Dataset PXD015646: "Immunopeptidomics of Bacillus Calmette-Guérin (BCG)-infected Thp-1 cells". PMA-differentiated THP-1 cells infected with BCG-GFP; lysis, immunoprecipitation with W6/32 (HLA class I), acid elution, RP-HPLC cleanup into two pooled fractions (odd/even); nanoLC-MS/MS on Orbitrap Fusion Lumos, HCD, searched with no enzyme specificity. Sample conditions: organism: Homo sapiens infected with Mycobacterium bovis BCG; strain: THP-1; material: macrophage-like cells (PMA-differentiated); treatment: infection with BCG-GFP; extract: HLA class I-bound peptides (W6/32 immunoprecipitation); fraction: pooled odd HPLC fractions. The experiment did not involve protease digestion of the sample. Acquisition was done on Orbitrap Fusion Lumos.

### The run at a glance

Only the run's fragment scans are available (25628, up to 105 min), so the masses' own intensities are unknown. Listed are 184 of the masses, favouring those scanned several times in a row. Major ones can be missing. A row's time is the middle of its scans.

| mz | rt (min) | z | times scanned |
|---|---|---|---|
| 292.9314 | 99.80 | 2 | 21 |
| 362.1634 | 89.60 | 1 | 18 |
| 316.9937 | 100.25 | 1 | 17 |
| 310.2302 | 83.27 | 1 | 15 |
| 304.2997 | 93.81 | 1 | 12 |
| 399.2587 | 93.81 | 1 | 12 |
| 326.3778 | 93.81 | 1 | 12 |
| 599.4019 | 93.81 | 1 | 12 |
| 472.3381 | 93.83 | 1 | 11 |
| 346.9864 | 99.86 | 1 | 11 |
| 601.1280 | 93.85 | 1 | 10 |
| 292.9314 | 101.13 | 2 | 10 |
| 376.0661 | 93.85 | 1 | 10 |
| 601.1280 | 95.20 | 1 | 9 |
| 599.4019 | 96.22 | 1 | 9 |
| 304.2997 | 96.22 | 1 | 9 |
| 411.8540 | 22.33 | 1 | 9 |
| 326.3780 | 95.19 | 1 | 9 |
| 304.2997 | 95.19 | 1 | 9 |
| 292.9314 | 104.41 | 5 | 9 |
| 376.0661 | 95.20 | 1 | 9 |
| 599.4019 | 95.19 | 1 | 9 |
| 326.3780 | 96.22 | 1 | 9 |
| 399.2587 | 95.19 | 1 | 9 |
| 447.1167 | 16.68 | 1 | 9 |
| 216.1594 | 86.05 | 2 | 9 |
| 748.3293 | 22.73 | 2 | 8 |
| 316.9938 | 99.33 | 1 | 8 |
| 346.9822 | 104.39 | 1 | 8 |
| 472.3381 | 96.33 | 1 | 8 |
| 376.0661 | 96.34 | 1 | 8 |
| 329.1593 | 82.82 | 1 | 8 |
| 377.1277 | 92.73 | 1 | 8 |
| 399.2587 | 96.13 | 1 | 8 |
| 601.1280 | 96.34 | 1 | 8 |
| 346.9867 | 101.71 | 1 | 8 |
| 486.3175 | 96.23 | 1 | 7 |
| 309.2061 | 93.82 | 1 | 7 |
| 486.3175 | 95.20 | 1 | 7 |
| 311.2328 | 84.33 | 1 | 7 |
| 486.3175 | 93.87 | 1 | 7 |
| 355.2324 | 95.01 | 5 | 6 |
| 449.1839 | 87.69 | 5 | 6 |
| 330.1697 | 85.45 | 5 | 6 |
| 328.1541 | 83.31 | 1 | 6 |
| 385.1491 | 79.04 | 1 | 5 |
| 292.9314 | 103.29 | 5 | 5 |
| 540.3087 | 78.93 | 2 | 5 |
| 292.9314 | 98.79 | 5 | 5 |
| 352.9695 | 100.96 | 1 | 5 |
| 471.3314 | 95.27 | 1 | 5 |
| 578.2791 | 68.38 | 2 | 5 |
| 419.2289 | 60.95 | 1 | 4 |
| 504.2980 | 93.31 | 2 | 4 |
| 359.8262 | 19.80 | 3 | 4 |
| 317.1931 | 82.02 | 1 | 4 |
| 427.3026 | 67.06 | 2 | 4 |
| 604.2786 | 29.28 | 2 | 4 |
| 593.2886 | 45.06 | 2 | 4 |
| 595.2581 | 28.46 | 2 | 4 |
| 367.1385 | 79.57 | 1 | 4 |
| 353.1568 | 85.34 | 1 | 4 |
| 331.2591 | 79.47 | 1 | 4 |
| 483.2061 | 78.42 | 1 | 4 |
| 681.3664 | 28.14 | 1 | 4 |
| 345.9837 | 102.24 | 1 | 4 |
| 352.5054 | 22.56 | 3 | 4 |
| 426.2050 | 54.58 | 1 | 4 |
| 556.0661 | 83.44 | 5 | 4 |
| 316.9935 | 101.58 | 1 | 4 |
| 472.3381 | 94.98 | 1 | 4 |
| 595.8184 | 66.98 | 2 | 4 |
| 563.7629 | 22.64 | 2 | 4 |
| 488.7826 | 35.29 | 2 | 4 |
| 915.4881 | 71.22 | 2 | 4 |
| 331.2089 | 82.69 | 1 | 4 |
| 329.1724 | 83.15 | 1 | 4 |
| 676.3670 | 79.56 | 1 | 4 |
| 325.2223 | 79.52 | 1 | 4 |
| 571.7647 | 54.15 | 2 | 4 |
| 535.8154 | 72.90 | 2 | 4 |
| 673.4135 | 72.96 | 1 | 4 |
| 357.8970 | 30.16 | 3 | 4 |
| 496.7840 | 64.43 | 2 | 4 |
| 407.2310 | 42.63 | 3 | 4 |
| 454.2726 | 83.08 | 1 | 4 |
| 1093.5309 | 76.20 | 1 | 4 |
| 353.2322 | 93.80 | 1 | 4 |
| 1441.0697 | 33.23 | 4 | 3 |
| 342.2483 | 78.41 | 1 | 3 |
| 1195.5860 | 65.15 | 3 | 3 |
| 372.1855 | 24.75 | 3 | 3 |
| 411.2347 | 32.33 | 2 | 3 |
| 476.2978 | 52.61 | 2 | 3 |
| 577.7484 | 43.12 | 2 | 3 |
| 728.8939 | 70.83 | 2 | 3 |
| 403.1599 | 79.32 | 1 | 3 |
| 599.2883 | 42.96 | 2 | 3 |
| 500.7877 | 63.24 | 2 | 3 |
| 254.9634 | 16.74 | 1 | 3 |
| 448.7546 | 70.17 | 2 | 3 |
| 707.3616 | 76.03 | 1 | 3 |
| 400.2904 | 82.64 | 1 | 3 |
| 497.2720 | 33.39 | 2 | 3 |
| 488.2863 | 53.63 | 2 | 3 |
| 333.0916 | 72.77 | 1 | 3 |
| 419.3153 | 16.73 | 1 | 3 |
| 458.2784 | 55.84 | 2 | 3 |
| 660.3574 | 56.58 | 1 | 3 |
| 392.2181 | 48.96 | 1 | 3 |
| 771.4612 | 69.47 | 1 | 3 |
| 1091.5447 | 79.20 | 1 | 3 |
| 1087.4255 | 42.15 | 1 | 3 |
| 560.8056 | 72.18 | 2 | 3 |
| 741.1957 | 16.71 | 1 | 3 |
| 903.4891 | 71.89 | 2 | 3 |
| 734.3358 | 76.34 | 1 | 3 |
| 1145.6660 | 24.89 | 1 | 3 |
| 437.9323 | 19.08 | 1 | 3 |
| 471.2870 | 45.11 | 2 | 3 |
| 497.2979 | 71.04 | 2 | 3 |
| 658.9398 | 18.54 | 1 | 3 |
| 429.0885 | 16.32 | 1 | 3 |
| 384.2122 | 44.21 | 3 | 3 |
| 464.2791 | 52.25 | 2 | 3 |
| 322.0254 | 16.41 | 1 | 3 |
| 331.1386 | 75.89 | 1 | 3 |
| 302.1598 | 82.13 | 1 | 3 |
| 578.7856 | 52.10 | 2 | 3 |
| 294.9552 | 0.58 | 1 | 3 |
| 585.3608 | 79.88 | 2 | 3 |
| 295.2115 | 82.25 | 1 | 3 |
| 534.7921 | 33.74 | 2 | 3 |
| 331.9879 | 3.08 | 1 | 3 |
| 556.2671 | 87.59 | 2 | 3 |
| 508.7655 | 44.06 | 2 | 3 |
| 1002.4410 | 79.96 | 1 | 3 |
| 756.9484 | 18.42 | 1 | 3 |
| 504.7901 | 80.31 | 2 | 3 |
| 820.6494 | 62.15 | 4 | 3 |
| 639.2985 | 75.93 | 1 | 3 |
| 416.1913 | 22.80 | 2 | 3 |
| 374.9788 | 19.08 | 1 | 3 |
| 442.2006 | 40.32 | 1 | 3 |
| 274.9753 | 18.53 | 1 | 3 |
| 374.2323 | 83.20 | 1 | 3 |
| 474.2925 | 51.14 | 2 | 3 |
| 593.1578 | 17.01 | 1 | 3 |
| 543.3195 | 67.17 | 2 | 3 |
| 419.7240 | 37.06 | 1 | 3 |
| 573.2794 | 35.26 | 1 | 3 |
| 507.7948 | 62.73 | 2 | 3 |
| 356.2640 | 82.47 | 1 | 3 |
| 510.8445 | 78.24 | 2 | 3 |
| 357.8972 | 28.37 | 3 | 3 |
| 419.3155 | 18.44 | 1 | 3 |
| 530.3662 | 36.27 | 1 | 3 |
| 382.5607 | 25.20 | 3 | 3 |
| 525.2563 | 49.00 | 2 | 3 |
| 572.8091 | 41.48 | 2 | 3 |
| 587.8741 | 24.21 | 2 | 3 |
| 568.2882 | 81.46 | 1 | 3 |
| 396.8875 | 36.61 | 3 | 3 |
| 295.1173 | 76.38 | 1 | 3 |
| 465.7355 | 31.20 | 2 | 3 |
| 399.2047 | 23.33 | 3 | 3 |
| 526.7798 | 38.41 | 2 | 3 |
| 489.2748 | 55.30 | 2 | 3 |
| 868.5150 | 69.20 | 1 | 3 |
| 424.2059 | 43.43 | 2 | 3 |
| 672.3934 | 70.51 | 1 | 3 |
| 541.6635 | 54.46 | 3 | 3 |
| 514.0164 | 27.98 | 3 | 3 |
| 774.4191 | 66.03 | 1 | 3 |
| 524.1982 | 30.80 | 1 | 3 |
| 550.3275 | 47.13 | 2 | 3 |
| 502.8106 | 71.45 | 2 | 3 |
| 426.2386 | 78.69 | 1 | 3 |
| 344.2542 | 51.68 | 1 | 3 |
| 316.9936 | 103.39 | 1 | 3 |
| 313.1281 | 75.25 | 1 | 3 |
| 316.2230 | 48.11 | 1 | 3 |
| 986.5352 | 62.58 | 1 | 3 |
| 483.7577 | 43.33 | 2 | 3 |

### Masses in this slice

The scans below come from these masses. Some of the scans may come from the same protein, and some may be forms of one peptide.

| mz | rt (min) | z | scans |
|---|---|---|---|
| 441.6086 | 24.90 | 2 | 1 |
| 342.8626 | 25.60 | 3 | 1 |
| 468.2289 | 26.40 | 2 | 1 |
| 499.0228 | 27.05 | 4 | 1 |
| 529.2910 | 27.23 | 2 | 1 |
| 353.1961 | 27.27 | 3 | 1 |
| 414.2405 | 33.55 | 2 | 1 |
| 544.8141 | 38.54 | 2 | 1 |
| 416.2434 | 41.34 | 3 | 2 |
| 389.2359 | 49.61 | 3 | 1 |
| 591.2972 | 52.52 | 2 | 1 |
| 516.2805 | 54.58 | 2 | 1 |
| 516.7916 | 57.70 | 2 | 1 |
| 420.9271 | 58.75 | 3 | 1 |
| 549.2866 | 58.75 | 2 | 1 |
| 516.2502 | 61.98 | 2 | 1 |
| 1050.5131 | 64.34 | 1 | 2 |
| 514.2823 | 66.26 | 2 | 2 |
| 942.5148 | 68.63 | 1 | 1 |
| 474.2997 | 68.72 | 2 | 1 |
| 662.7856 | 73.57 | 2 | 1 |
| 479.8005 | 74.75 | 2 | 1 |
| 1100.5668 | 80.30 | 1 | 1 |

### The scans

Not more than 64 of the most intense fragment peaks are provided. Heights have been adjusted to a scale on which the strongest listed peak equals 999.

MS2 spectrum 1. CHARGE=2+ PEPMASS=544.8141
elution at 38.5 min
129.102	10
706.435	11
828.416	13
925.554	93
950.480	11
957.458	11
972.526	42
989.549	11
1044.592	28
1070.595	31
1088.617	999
Call: VPRIRTPSY
Assignment confidence: tentative, 60%
From: Histone-lysine N-methyltransferase 2A (KMT2A, Q03164, Homo sapiens), if the peptide is right
Peak annotations:
  989.549 y8
  972.526 y8-NH3
  706.435 b6-NH3
  1088.617 precursor

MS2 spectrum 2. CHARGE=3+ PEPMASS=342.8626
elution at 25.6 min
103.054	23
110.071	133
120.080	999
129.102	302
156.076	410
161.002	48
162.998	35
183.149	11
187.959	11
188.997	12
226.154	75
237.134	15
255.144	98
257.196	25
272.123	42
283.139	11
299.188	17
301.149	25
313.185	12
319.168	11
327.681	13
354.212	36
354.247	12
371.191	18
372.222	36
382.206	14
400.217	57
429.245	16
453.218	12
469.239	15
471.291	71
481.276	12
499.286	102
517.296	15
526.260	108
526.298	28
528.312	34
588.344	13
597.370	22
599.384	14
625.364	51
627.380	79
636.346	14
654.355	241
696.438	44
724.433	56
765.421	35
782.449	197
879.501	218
Call: FPKKGDVVH
Assignment confidence: firm, 99%
From: Peptidyl-prolyl cis-trans isomerase FKBP3 (FKBP3, Q00688, Homo sapiens)
Peak annotations:
  156.076 y1
  255.144 y2
  354.212 y3
  469.239 y4
  526.260 y5
  654.355 y6
  327.681 y6++
  782.449 y7
  879.501 y8
  237.134 y2-H2O
  636.346 y6-H2O
  319.168 y6-NH3++
  765.421 y7-NH3
  226.154 internal PK
  257.196 internal KK
  272.123 internal GDV
  301.149 internal KGD
  354.247 internal PKK
  371.191 internal GDVV
  400.217 internal KGDV
  429.245 internal KKGD
  526.298 internal PKKGD
  625.364 internal PKKGDV
  110.071 imm. H
  120.080 imm. F

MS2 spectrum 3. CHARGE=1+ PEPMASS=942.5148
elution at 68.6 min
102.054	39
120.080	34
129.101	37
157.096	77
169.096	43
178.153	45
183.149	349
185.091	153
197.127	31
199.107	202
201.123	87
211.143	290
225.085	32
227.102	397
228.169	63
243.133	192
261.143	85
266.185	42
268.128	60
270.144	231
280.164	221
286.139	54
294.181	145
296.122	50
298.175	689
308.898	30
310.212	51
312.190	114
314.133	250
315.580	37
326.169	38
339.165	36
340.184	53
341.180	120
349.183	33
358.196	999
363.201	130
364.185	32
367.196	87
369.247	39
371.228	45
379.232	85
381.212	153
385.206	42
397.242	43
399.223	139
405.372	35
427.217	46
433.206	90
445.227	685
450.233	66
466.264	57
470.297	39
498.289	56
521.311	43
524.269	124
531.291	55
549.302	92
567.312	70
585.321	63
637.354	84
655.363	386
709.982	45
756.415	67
Call: TPVTVSEPL
Assignment confidence: tentative, 60%
Other candidates: TPVTVSPEL (tentative, 40%)
From: DNA repair protein RAD52 homolog (RAD52, P43351, Homo sapiens), if the peptide is right
Peak annotations, assuming the first:
  358.196 y3
  445.227 y4
  199.107 b2
  298.175 b3
  399.223 b4
  498.289 b5
  585.321 b6
  211.143 y2-H2O
  340.184 y3-H2O
  427.217 y4-H2O
  381.212 b4-H2O
  567.312 b6-H2O
  371.228 a4
  470.297 a5
  296.122 internal SEP-H2O
  314.133 internal SEP
  397.242 internal PVTV
  102.054 imm. E

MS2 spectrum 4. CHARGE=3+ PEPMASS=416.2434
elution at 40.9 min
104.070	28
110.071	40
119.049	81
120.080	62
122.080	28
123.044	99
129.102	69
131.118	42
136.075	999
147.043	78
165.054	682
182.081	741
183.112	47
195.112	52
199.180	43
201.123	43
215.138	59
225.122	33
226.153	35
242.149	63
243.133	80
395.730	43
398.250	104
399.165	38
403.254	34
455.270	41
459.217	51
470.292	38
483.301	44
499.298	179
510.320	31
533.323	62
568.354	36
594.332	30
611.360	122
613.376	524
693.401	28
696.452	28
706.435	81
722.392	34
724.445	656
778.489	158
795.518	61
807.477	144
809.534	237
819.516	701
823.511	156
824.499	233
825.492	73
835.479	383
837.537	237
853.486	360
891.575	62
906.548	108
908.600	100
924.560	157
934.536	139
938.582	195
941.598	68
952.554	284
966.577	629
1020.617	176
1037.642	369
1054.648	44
Call: LVQNRLIDIY
Assignment confidence: firm, 98%
From: Potassium channel subfamily K member 18 (KCNK18, Q7Z418, Homo sapiens)
Peak annotations:
  182.081 y1
  611.360 b5
  724.445 b6
  952.554 b8
  533.323 b9++
  594.332 b5-NH3
  706.435 b6-H2O
  819.516 b7-H2O
  934.536 b8-H2O
  696.452 a6
  924.560 a8
  136.075 imm. Y

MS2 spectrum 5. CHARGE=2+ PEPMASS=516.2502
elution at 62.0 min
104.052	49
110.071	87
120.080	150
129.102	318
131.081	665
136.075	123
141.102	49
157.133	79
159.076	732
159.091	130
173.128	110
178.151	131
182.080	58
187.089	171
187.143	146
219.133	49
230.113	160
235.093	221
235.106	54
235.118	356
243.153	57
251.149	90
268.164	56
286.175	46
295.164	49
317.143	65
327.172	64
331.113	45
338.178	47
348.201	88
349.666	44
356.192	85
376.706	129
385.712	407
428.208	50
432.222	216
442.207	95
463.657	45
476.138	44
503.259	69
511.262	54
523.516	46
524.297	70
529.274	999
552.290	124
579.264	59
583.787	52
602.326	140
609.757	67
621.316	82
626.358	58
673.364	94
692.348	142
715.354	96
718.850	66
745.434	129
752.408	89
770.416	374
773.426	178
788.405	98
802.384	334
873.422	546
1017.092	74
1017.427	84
Call: SAASWPHLY
Assignment confidence: firm, 99%
From: Adhesion G protein-coupled receptor E3 (ADGRE3, Q9BY15, Homo sapiens)
Peak annotations:
  182.080 y1
  295.164 y2
  432.222 y3
  529.274 y4
  715.354 y5
  802.384 y6
  873.422 y7
  159.076 b2
  230.113 b3
  317.143 b4
  511.262 y4-H2O
  428.208 y7-H2O++
  131.081 a2
  235.118 internal PH
  251.149 internal HL
  348.201 internal PHL
  442.207 internal ASWP
  110.071 imm. H
  136.075 imm. Y
  159.091 imm. W

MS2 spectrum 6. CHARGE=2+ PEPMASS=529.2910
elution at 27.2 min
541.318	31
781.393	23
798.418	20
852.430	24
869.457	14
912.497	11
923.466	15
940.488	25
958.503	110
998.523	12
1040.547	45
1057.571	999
Call: RLRDQEAAV
Assignment confidence: good, 90%
From: G0/G1 switch protein 2 (G0S2, P27469, Homo sapiens)
Peak annotations:
  541.318 b4
  798.418 b6
  869.457 b7
  940.488 b8
  781.393 b6-NH3
  852.430 b7-NH3
  923.466 b8-NH3
  912.497 a8
  1057.571 precursor

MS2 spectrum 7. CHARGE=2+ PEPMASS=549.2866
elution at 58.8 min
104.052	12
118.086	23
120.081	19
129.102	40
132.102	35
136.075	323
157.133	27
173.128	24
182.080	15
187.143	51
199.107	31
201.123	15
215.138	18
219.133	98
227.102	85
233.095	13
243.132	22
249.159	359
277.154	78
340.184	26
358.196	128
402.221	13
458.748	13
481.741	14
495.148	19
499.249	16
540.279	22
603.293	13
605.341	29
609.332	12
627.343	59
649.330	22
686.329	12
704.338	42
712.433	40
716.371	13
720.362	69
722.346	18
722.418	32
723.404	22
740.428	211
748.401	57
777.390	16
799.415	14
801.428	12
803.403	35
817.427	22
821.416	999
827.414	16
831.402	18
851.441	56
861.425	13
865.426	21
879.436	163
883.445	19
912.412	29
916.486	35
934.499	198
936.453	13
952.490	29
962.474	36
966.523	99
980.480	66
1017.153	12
Call: YLTDRVMTV
Assignment confidence: firm, 99%
From: Histone deacetylase 3 (HDAC3, O15379, Homo sapiens)
Peak annotations:
  118.086 y1
  219.133 y2
  605.341 y5
  720.362 y6
  821.416 y7
  934.499 y8
  277.154 b2
  649.330 b5
  748.401 b6
  879.436 b7
  980.480 b8
  201.123 y2-H2O
  803.403 y7-H2O
  916.486 y8-H2O
  458.748 y8-H2O++
  861.425 b7-H2O
  962.474 b8-H2O
  481.741 b8-H2O++
  249.159 a2
  851.441 a7
  952.490 a8
  540.279 precursor-H2O++
  187.143 internal LT-CO
  215.138 internal LT
  233.095 internal MT
  104.052 imm. M
  136.075 imm. Y

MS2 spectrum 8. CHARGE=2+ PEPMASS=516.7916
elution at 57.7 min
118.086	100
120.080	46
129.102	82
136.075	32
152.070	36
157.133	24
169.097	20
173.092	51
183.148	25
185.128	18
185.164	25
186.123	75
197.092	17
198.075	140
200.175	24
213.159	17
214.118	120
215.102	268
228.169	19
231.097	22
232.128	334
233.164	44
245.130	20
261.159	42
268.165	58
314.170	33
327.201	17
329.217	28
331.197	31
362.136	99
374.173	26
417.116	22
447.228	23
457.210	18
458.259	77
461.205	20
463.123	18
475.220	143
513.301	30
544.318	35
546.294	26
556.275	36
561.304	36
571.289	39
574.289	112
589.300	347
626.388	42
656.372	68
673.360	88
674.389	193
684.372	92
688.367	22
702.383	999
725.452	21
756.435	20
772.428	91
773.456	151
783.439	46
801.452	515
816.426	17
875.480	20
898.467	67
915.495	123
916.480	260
Call: KVTEMLVNV
Assignment confidence: firm, 99%
From: Protein phosphatase 3 catalytic subunit alpha (PPP3CA, Q08209, Homo sapiens) (or a close relative)
Peak annotations:
  118.086 y1
  232.128 y2
  331.197 y3
  228.169 b2
  329.217 b3
  458.259 b4
  589.300 b5
  702.383 b6
  801.452 b7
  915.495 b8
  214.118 y2-H2O
  215.102 y2-NH3
  314.170 y3-NH3
  571.289 b5-H2O
  684.372 b6-H2O
  783.439 b7-H2O
  898.467 b8-NH3
  200.175 a2
  561.304 a5
  674.389 a6
  773.456 a7
  185.164 internal LV-CO
  213.159 internal LV
  231.097 internal TE
  245.130 internal ML
  327.201 internal LVN
  362.136 internal TEM
  374.173 internal EML
  461.205 internal VTEM
  475.220 internal TEML

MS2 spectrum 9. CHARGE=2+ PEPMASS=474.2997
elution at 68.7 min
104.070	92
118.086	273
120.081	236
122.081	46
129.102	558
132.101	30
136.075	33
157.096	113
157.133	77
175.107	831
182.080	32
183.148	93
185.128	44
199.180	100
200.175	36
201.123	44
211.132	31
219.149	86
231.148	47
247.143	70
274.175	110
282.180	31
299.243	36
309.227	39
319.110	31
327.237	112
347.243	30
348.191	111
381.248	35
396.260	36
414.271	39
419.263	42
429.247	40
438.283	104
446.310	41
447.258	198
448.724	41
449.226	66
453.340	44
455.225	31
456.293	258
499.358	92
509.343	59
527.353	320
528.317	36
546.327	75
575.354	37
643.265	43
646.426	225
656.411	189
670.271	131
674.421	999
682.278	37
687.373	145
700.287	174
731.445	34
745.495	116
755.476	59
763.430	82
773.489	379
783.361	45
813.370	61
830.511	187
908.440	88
Call: KVVSLFVGV
Assignment confidence: firm, 99%
From: Zinc transporter ZIP3 (SLC39A3, Q9BRY0, Homo sapiens)
Peak annotations:
  118.086 y1
  175.107 y2
  274.175 y3
  327.237 b3
  414.271 b4
  527.353 b5
  674.421 b6
  773.489 b7
  830.511 b8
  157.096 y2-H2O
  309.227 b3-H2O
  396.260 b4-H2O
  509.343 b5-H2O
  656.411 b6-H2O
  755.476 b7-H2O
  200.175 a2
  299.243 a3
  499.358 a5
  646.426 a6
  745.495 a7
  201.123 internal SL
  219.149 internal FV-CO
  247.143 internal FV
  348.191 internal SLF
  447.258 internal VSLF
  120.081 imm. F

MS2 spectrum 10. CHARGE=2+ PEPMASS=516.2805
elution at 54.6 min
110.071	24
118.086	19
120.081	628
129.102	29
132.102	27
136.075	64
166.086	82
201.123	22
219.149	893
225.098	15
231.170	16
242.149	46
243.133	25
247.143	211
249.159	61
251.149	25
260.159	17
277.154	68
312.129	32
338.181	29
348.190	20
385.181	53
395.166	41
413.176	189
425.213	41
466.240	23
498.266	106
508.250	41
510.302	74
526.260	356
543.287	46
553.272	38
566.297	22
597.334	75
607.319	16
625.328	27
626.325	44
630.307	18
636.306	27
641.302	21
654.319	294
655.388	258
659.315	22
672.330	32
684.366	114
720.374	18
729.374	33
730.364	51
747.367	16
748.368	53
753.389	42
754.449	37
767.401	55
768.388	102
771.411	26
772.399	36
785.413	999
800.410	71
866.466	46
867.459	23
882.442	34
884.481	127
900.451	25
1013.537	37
Call: FVTSSHLQL
Assignment confidence: firm, 99%
From: Nucleolar pre-ribosomal-associated protein 1 (URB1, O60287, Homo sapiens)
Peak annotations:
  132.102 y1
  260.159 y2
  510.302 y4
  597.334 y5
  684.366 y6
  785.413 y7
  884.481 y8
  247.143 b2
  348.190 b3
  659.315 b6
  772.399 b7
  900.451 b8
  242.149 y2-H2O
  243.133 y2-NH3
  767.401 y7-H2O
  768.388 y7-NH3
  866.466 y8-H2O
  867.459 y8-NH3
  641.302 b6-H2O
  882.442 b8-H2O
  219.149 a2
  201.123 internal VT
  225.098 internal SH
  251.149 internal HL
  312.129 internal SSH
  338.181 internal SHL
  413.176 internal TSSH
  425.213 internal SSHL
  466.240 internal SHLQ
  110.071 imm. H
  120.081 imm. F

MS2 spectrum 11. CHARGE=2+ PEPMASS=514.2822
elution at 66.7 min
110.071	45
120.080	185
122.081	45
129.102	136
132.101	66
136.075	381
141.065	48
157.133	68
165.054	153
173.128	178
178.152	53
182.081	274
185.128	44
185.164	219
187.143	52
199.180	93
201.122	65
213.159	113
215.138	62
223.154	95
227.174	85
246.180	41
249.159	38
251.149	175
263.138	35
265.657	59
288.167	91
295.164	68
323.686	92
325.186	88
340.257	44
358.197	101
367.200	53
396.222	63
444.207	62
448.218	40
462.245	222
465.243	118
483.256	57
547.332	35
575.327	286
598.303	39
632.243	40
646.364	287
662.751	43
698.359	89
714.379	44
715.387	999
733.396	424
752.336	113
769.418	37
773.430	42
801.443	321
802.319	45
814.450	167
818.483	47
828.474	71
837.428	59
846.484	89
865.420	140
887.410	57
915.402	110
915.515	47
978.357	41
Call: HLPNLASIY
Assignment confidence: firm, 99%
From: Ubiquitin carboxyl-terminal hydrolase 34 (USP34, Q70CQ2, Homo sapiens)
Peak annotations:
  182.081 y1
  295.164 y2
  251.149 b2
  462.245 b4
  575.327 b5
  288.167 b5++
  646.364 b6
  323.686 b6++
  733.396 b7
  367.200 b7++
  846.484 b8
  715.387 b7-H2O
  358.197 b7-H2O++
  828.474 b8-H2O
  223.154 a2
  547.332 a5
  818.483 a8
  157.133 internal LA-CO
  173.128 internal SI-CO
  185.128 internal LA
  201.122 internal SI
  325.186 internal LPN
  396.222 internal PNLA
  483.256 internal PNLAS
  110.071 imm. H
  136.075 imm. Y

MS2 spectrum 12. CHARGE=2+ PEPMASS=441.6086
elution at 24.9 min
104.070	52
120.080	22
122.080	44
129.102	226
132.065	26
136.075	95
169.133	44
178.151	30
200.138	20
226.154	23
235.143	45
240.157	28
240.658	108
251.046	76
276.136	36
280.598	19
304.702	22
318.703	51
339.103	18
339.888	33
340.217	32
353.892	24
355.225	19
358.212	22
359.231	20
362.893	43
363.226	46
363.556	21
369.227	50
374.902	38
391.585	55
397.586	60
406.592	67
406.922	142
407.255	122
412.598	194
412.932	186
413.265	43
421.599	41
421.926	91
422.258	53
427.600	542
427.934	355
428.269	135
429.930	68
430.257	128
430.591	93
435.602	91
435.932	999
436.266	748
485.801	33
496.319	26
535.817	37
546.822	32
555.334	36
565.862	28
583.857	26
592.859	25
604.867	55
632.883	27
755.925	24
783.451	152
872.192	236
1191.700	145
Call: no peptide assigned

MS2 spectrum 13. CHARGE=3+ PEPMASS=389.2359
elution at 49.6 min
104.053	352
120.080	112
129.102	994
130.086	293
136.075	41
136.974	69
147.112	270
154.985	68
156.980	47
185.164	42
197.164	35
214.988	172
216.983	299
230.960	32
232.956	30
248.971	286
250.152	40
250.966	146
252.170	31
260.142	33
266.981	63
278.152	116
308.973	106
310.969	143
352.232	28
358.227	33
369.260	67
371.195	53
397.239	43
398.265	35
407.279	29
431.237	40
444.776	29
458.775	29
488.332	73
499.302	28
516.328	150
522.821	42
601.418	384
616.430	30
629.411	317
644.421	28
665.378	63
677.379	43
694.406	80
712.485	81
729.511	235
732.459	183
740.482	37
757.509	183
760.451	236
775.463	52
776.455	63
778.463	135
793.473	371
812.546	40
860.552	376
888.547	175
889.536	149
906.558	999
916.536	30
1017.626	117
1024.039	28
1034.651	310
Call: MKLVRFLMK
Assignment confidence: firm, 99%
From: Small nuclear ribonucleoprotein Sm D1 (SNRPD1, P62314, Homo sapiens)
Peak annotations:
  147.112 y1
  278.152 y2
  694.406 y5
  793.473 y6
  397.239 y6++
  906.558 y7
  1034.651 y8
  260.142 b2
  775.463 b6
  888.547 b7
  444.776 b7++
  129.102 y1-H2O
  130.086 y1-NH3
  677.379 y5-NH3
  776.455 y6-NH3
  889.536 y7-NH3
  1017.626 y8-NH3
  860.552 a7
  369.260 internal LVR
  516.328 internal LVRF
  104.053 imm. M
  120.080 imm. F

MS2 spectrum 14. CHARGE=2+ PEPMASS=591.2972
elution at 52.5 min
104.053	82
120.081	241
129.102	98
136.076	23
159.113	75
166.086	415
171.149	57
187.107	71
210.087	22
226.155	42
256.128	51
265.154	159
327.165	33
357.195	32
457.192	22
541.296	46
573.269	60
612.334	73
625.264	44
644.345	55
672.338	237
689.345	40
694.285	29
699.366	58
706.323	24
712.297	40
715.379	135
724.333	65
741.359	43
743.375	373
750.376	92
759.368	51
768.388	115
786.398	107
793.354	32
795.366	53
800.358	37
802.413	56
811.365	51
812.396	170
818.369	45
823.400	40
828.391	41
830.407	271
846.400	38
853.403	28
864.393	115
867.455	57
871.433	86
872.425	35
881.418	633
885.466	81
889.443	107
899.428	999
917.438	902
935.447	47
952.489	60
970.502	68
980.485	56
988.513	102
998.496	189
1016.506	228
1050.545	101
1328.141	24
Call: MPKSEVASSVF
Assignment confidence: firm, 99%
From: Oxysterol-binding protein-related protein 11 (OSBPL11, Q9BXB4, Homo sapiens)
Peak annotations:
  166.086 y1
  265.154 y2
  1050.545 y10
  357.195 b3
  573.269 b5
  672.338 b6
  743.375 b7
  830.407 b8
  917.438 b9
  1016.506 b10
  812.396 b8-H2O
  899.428 b9-H2O
  998.496 b10-H2O
  644.345 a6
  715.379 a7
  802.413 a8
  889.443 a9
  988.513 a10
  159.113 internal SV-CO
  187.107 internal SV
  226.155 internal PK
  541.296 internal PKSEV
  612.334 internal PKSEVA
  104.053 imm. M
  120.081 imm. F

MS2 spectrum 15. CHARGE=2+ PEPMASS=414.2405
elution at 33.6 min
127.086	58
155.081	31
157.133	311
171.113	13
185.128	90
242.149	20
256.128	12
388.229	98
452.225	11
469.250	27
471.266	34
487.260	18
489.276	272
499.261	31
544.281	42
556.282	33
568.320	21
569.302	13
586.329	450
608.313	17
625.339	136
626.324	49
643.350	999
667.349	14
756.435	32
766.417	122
Call: ALGPTGRGV
Assignment confidence: firm, 99%
From: Serine palmitoyltransferase 2 (SPTLC2, O15270, Homo sapiens)
Peak annotations:
  388.229 y4
  489.276 y5
  586.329 y6
  643.350 y7
  756.435 y8
  185.128 b2
  242.149 b3
  471.266 y5-H2O
  568.320 y6-H2O
  569.302 y6-NH3
  625.339 y7-H2O
  626.324 y7-NH3
  157.133 a2
  127.086 internal GP-CO
  155.081 internal GP
  171.113 internal LG
  256.128 internal GPT
  469.250 internal PTGRG

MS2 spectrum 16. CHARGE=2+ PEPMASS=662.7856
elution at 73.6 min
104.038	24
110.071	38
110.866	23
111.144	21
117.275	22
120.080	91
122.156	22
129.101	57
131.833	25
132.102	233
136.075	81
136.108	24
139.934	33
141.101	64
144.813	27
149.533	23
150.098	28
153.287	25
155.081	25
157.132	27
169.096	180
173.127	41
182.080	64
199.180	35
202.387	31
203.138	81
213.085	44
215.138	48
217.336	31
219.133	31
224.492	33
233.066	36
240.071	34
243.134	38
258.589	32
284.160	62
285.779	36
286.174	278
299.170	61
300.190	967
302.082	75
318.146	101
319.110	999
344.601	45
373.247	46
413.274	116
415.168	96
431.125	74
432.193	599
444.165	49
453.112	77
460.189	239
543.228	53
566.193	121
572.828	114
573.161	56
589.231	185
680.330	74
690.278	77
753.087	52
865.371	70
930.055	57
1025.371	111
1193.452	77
Call: unidentified

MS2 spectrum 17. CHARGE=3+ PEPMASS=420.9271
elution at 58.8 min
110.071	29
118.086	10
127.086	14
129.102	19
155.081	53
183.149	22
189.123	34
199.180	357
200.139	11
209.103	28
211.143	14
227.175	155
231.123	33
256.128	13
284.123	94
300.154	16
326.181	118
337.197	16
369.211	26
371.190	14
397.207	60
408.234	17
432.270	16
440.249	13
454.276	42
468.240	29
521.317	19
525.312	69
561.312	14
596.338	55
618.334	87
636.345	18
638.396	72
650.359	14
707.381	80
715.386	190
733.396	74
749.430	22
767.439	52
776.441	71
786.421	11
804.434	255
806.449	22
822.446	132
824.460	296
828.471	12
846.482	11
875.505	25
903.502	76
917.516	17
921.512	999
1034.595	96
Call: LLLPGELAKHAV
Assignment confidence: firm, 99%
From: Histone H2B type 1-D (H2BC5, P58876, Homo sapiens) (or a close relative)
Peak annotations:
  118.086 y1
  189.123 y2
  326.181 y3
  454.276 y4
  525.312 y5
  638.396 y6
  767.439 y7
  824.460 y8
  921.512 y9
  1034.595 y10
  227.175 b2
  749.430 y7-H2O
  806.449 y8-H2O
  903.502 y9-H2O
  199.180 a2
  127.086 internal PG-CO
  155.081 internal PG
  183.149 internal LP-CO
  200.139 internal AK
  209.103 internal HA
  211.143 internal LP
  284.123 internal PGE
  300.154 internal GEL
  337.197 internal AKH
  371.190 internal GELA
  397.207 internal LPGE
  408.234 internal AKHA
  596.338 internal PGELAK
  110.071 imm. H

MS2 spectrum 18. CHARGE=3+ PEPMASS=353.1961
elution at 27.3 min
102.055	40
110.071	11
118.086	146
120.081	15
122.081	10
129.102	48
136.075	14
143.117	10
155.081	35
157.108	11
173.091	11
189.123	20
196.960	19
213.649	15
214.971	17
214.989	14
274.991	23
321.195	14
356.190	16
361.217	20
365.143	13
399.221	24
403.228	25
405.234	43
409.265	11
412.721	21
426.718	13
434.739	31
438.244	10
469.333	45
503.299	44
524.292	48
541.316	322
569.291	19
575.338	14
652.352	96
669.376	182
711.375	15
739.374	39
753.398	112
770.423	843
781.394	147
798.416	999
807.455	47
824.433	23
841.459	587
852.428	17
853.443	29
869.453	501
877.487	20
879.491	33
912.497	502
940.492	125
The same neutral mass as scan 6, in a different charge state and at about the same time. The peaks in common include that scan's b4, b6, b7 and b8.
Call: RLRDQEAAV
Assignment confidence: firm, 99%
From: G0/G1 switch protein 2 (G0S2, P27469, Homo sapiens)
Peak annotations:
  118.086 y1
  189.123 y2
  213.649 b3++
  541.316 b4
  669.376 b5
  798.416 b6
  869.453 b7
  940.492 b8
  409.265 b3-NH3
  524.292 b4-NH3
  652.352 b5-NH3
  781.394 b6-NH3
  852.428 b7-NH3
  426.718 b7-NH3++
  770.423 a6
  841.459 a7
  912.497 a8
  102.055 imm. E

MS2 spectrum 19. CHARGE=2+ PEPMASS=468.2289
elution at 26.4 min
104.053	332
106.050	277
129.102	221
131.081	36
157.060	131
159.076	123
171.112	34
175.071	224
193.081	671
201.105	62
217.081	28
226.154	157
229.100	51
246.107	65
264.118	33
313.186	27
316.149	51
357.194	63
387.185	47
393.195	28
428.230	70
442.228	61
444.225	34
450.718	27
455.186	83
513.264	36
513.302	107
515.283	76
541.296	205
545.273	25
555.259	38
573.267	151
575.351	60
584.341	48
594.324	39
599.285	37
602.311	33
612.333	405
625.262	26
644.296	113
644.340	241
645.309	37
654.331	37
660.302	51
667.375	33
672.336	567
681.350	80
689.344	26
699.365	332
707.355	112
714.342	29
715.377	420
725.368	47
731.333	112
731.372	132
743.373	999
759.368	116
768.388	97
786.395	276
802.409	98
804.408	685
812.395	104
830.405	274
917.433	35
Relative to scan 14, the neutral mass is about 246.14 Da lighter. The peaks in common include that scan's b3, b5, b6, b7 and b8. Moved by the same mass: scan 14's y10 to 804.408 (y8 here).
Call: MPKSEVASS
Assignment confidence: firm, 99%
From: Oxysterol-binding protein-related protein 11 (OSBPL11, Q9BXB4, Homo sapiens)
Peak annotations:
  106.050 y1
  193.081 y2
  264.118 y3
  707.355 y7
  804.408 y8
  229.100 b2
  357.194 b3
  444.225 b4
  573.267 b5
  672.336 b6
  743.373 b7
  830.405 b8
  175.071 y2-H2O
  246.107 y3-H2O
  689.344 y7-H2O
  786.395 y8-H2O
  555.259 b5-H2O
  654.331 b6-H2O
  725.368 b7-H2O
  812.395 b8-H2O
  201.105 a2
  545.273 a5
  644.340 a6
  715.377 a7
  802.409 a8
  131.081 internal AS-CO
  159.076 internal AS
  171.112 internal VA
  217.081 internal SE
  226.154 internal PK
  313.186 internal PKS
  316.149 internal SEV
  387.185 internal SEVA
  442.228 internal PKSE
  541.296 internal PKSEV
  612.333 internal PKSEVA
  104.053 imm. M

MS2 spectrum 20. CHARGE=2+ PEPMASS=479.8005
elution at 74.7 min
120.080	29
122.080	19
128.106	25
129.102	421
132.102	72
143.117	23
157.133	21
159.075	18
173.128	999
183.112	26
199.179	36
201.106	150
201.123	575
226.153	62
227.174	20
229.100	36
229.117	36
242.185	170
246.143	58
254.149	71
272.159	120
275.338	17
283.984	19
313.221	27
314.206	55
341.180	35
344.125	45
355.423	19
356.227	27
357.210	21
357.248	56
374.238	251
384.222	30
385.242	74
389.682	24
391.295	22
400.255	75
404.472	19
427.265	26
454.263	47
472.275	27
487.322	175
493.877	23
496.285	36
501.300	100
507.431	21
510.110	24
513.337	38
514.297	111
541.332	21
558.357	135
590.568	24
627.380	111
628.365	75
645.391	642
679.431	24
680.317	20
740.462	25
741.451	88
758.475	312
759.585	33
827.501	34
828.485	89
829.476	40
Call: SLISALKNL
Assignment confidence: firm, 99%
From: Rho GTPase-activating protein 26 (ARHGAP26, Q9UNA1, Homo sapiens)
Peak annotations:
  132.102 y1
  246.143 y2
  374.238 y3
  487.322 y4
  558.357 y5
  645.391 y6
  758.475 y7
  201.123 b2
  314.206 b3
  472.275 b5
  827.501 b8
  229.117 y2-NH3
  356.227 y3-H2O
  357.210 y3-NH3
  541.332 y5-NH3
  627.380 y6-H2O
  628.365 y6-NH3
  740.462 y7-H2O
  741.451 y7-NH3
  183.112 b2-H2O
  454.263 b5-H2O
  173.128 a2
  159.075 internal SA
  199.179 internal LI-CO
  227.174 internal LI
  242.185 internal LK
  254.149 internal ISA-H2O
  272.159 internal ISA
  313.221 internal ALK
  385.242 internal LISA
  400.255 internal SALK
  427.265 internal ALKN

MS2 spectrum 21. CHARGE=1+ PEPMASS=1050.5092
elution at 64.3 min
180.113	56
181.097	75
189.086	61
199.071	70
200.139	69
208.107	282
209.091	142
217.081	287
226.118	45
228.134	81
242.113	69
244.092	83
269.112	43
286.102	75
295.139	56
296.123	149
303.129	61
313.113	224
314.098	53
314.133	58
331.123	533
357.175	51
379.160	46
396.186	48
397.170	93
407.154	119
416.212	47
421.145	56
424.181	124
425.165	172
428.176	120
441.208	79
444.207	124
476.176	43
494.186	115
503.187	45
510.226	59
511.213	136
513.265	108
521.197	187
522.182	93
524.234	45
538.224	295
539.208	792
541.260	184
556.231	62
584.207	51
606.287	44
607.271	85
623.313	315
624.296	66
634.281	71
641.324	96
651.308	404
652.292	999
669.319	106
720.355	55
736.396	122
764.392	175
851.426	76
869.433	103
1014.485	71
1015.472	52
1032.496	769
Call: QPSENLISY
Assignment confidence: firm, 99%
From: Retinoblastoma-associated protein (RB1, P06400, Homo sapiens)
Peak annotations:
  269.112 y2
  226.118 b2
  556.231 b5
  669.319 b6
  869.433 b8
  720.355 y6-H2O
  424.181 b4-H2O
  425.165 b4-NH3
  538.224 b5-H2O
  539.208 b5-NH3
  651.308 b6-H2O
  652.292 b6-NH3
  764.392 b7-H2O
  851.426 b8-H2O
  641.324 a6
  1032.496 precursor-H2O
  189.086 internal SE-CO
  199.071 internal SE-H2O
  200.139 internal NL-CO
  217.081 internal SE
  228.134 internal NL
  244.092 internal EN
  296.123 internal PSE-H2O
  313.113 internal SEN-H2O
  314.133 internal PSE
  331.123 internal SEN
  357.175 internal ENL
  428.176 internal PSEN
  444.207 internal SENL
  541.260 internal PSENL

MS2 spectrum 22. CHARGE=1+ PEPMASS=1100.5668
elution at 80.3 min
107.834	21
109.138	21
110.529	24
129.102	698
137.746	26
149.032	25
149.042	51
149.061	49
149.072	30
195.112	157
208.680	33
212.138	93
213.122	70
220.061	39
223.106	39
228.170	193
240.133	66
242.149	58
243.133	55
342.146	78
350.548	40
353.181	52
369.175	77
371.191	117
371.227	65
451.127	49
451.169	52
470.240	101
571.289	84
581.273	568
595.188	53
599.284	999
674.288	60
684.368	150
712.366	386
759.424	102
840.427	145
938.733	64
Call: [Gln->pyro-Glu]-QMVKELQEI
Assignment confidence: firm, 99%
From: NF-kappa-B inhibitor alpha (NFKBIA, P25963, Homo sapiens)
Peak annotations:
  759.424 y6
  342.146 b3
  470.240 b4
  599.284 b5
  712.366 b6
  840.427 b7
  243.133 y2-H2O
  371.191 y3-H2O
  581.273 b5-H2O
  571.289 a5
  684.368 a6
  228.170 internal VK
  242.149 internal LQ
  371.227 internal KEL

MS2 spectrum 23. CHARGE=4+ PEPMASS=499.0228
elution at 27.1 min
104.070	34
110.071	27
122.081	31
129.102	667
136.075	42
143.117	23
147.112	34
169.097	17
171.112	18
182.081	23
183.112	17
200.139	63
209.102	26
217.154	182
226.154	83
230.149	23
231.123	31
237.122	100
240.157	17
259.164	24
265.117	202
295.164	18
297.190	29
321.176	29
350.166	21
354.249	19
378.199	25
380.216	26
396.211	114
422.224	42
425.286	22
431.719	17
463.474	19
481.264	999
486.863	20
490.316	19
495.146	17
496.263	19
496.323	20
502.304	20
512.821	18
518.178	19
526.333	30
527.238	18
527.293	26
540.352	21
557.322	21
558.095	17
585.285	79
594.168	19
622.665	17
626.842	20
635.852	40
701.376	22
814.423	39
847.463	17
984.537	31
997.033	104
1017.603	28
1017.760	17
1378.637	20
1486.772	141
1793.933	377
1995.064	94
Call: AKHAVSEGTKAVTKYTSSK
Assignment confidence: firm, 98%
From: Histone H2B type 1-D (H2BC5, P58876, Homo sapiens) (or a close relative)
Peak annotations:
  147.112 y1
  321.176 y3
  422.224 y4
  585.285 y5
  814.423 y7
  984.537 y9
  635.852 y12++
  1486.772 y14
  496.263 y14+++
  1793.933 y17
  481.264 y18++++
  200.139 b2
  129.102 y1-H2O
  626.842 y12-H2O++
  183.112 b2-NH3
  997.033 precursor++
  110.071 imm. H
  136.075 imm. Y

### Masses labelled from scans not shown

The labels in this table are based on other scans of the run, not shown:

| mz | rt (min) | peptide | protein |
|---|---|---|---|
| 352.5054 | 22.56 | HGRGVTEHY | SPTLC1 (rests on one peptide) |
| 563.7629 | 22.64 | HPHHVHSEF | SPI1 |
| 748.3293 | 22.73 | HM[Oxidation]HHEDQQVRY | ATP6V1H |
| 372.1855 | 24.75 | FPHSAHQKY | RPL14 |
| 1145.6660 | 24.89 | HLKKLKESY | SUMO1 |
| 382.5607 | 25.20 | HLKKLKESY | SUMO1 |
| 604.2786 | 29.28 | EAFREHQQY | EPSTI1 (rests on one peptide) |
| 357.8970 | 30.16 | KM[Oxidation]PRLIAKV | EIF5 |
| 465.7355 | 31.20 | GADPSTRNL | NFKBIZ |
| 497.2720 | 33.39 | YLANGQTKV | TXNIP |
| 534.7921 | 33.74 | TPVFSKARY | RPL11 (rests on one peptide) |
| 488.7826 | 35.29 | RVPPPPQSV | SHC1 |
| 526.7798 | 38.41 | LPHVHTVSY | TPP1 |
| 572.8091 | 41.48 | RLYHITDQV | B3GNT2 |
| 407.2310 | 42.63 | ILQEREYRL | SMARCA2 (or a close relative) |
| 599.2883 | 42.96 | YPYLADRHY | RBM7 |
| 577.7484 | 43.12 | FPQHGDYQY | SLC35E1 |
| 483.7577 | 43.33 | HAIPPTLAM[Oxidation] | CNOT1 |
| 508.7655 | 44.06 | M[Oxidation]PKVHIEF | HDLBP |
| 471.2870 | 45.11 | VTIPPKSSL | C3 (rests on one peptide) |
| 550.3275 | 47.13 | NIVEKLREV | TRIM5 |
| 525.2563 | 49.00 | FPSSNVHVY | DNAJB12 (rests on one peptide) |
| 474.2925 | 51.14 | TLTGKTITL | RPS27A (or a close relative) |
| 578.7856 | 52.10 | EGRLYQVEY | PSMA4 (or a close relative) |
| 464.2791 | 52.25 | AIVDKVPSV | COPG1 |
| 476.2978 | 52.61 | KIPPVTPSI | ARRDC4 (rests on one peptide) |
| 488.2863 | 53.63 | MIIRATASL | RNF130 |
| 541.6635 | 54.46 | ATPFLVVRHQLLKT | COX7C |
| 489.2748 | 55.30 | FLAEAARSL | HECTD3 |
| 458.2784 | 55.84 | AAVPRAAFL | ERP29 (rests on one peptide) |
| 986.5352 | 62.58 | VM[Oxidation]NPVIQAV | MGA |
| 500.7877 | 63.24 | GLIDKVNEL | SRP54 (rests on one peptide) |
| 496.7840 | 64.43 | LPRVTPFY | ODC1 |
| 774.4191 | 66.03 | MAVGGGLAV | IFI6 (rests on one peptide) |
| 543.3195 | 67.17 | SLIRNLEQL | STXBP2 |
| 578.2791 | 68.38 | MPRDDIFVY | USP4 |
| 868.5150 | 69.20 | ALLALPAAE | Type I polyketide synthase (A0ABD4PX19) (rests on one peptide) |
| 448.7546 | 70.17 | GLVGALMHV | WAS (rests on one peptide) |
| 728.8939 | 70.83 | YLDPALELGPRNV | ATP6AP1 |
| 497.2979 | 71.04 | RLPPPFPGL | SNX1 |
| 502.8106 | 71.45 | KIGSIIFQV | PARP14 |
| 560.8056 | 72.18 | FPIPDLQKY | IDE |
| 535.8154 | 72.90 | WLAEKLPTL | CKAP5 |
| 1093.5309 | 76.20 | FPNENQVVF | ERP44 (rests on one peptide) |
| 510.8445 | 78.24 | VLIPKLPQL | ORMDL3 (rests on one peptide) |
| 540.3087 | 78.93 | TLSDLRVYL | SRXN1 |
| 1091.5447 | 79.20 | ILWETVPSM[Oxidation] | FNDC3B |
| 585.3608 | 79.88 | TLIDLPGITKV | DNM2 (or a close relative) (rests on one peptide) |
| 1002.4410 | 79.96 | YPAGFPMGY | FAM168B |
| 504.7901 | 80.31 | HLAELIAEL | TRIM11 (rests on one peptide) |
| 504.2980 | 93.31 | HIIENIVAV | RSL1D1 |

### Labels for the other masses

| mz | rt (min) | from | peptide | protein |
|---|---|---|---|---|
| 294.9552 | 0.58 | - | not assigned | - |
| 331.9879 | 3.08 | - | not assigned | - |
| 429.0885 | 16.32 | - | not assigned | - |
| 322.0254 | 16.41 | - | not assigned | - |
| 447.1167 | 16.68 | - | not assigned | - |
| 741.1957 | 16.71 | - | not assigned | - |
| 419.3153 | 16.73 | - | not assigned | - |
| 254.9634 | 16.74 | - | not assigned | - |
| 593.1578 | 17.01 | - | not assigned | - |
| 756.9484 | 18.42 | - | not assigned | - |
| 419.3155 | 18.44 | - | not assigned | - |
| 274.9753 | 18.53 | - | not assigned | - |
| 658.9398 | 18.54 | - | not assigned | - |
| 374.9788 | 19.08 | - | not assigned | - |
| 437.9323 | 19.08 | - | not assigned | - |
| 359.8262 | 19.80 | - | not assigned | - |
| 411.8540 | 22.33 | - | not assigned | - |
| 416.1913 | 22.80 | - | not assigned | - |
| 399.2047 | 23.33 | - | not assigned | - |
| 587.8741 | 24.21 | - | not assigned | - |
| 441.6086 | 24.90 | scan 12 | not assigned | - |
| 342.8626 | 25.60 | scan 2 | FPKKGDVVH | FKBP3 |
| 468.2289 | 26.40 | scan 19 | MPKSEVASS | OSBPL11 |
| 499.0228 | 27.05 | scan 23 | AKHAVSEGTKAVTKYTSSK | H2BC5 (or a close relative) |
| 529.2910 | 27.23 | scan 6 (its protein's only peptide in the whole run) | RLRDQEAAV | G0S2 (rests on one peptide) |
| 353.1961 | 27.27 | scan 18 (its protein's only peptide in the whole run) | RLRDQEAAV | G0S2 (rests on one peptide) |
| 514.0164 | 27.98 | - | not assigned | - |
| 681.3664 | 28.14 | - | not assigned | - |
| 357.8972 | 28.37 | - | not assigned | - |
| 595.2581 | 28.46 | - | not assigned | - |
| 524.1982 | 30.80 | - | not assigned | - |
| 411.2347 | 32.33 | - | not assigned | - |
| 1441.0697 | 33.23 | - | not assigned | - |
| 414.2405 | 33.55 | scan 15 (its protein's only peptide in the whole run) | ALGPTGRGV | SPTLC2 (rests on one peptide) |
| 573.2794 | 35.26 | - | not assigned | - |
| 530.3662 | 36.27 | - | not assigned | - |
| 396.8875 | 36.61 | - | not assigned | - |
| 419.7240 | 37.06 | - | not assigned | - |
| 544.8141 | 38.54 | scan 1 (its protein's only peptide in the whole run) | VPRIRTPSY (uncertain) | KMT2A, if the peptide is right (rests on one peptide) |
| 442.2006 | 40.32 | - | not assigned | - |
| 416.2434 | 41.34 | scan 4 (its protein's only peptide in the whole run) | LVQNRLIDIY | KCNK18 (rests on one peptide) |
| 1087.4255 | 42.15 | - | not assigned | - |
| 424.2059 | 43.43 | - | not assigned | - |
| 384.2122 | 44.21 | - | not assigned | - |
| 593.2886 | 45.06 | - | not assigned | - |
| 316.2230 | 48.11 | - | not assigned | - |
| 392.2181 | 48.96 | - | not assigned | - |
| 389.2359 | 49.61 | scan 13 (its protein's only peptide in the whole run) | MKLVRFLMK | SNRPD1 (rests on one peptide) |
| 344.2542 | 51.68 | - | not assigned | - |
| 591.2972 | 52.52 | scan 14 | MPKSEVASSVF | OSBPL11 |
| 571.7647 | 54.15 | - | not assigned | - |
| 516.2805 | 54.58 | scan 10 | FVTSSHLQL | URB1 |
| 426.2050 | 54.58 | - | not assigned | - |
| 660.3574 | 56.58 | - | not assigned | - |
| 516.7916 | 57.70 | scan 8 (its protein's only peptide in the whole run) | KVTEMLVNV | PPP3CA (or a close relative) (rests on one peptide) |
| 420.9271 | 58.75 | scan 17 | LLLPGELAKHAV | H2BC5 (or a close relative) |
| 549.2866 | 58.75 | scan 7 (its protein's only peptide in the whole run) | YLTDRVMTV | HDAC3 (rests on one peptide) |
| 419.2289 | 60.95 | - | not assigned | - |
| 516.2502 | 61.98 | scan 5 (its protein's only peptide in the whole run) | SAASWPHLY | ADGRE3 (rests on one peptide) |
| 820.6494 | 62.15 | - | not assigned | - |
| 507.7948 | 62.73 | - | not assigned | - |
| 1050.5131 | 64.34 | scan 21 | QPSENLISY | RB1 |
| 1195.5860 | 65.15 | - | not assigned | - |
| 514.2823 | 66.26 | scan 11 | HLPNLASIY | USP34 |
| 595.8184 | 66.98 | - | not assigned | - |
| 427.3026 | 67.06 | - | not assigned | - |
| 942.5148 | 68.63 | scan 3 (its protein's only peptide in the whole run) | TPVTVSEPL (uncertain) | RAD52, if the peptide is right (rests on one peptide) |
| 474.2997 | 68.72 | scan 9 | KVVSLFVGV | SLC39A3 |
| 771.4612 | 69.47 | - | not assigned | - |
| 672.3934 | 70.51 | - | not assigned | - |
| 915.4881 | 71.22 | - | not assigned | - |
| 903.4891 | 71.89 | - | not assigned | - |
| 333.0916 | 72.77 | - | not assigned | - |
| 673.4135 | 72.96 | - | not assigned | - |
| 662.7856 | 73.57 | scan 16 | not assigned | - |
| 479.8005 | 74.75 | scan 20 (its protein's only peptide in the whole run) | SLISALKNL | ARHGAP26 (rests on one peptide) |
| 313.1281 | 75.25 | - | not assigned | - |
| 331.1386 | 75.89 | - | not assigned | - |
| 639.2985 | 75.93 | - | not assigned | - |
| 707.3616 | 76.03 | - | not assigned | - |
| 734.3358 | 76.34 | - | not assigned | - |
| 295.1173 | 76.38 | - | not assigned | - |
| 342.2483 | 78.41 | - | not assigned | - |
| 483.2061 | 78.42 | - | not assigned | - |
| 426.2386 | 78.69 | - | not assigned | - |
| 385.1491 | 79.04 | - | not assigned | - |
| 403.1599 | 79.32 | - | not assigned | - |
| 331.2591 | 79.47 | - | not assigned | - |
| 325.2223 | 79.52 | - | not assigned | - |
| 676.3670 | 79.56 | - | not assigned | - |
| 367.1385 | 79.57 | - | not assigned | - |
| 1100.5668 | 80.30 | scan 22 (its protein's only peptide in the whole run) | [Gln->pyro-Glu]-QMVKELQEI | NFKBIA (rests on one peptide) |
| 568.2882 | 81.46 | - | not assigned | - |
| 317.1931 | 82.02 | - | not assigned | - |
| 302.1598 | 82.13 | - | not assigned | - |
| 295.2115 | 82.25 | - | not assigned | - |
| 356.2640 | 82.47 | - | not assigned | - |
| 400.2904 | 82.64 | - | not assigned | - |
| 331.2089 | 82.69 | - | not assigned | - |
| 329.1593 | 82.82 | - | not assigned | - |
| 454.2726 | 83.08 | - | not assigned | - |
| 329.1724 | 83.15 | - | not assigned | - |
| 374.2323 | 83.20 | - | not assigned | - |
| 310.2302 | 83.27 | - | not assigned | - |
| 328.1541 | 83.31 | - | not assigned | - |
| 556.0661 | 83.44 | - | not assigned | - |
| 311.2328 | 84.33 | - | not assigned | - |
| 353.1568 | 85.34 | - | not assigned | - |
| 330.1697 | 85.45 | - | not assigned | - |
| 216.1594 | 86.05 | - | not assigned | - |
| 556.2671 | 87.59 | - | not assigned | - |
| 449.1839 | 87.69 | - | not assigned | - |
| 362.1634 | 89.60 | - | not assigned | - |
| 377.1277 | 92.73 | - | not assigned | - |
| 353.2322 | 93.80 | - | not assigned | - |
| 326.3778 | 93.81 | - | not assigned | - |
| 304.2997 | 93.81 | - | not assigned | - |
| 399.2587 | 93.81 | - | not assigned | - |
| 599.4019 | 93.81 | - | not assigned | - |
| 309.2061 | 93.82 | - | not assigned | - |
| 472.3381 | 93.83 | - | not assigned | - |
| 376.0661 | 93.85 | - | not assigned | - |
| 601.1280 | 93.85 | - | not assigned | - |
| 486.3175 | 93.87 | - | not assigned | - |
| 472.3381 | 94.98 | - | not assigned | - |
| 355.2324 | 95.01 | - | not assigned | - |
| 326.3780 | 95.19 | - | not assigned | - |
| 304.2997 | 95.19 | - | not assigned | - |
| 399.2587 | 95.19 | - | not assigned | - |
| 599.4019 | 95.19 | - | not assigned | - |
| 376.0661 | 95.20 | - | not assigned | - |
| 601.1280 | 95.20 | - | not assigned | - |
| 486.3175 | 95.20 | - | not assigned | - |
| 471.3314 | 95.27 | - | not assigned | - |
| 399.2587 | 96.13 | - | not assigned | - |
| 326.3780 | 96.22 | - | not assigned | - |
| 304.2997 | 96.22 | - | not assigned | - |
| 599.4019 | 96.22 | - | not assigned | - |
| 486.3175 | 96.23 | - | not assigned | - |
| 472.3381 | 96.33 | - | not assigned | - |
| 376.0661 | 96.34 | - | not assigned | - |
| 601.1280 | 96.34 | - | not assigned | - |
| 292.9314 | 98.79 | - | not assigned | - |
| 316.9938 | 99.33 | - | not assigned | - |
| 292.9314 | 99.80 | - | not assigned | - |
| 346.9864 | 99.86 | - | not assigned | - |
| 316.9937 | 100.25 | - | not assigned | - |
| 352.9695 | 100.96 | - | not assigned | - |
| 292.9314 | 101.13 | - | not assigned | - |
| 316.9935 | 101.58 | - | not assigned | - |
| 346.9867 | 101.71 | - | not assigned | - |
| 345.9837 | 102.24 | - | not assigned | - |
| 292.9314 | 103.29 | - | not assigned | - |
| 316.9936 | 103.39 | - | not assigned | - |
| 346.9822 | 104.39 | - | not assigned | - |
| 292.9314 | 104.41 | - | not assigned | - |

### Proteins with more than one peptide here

- Scans 14 and 19: 2 peptides of Oxysterol-binding protein-related protein 11 (OSBPL11, Q9BXB4, Homo sapiens). These scans cover residues 463-473 of its 747 residues.
- Scans 17 and 23: 2 peptides of Histone H2B type 1-D (H2BC5, P58876, Homo sapiens). These scans cover residues 101-126 of its 126 residues. Each could also come from a close relative.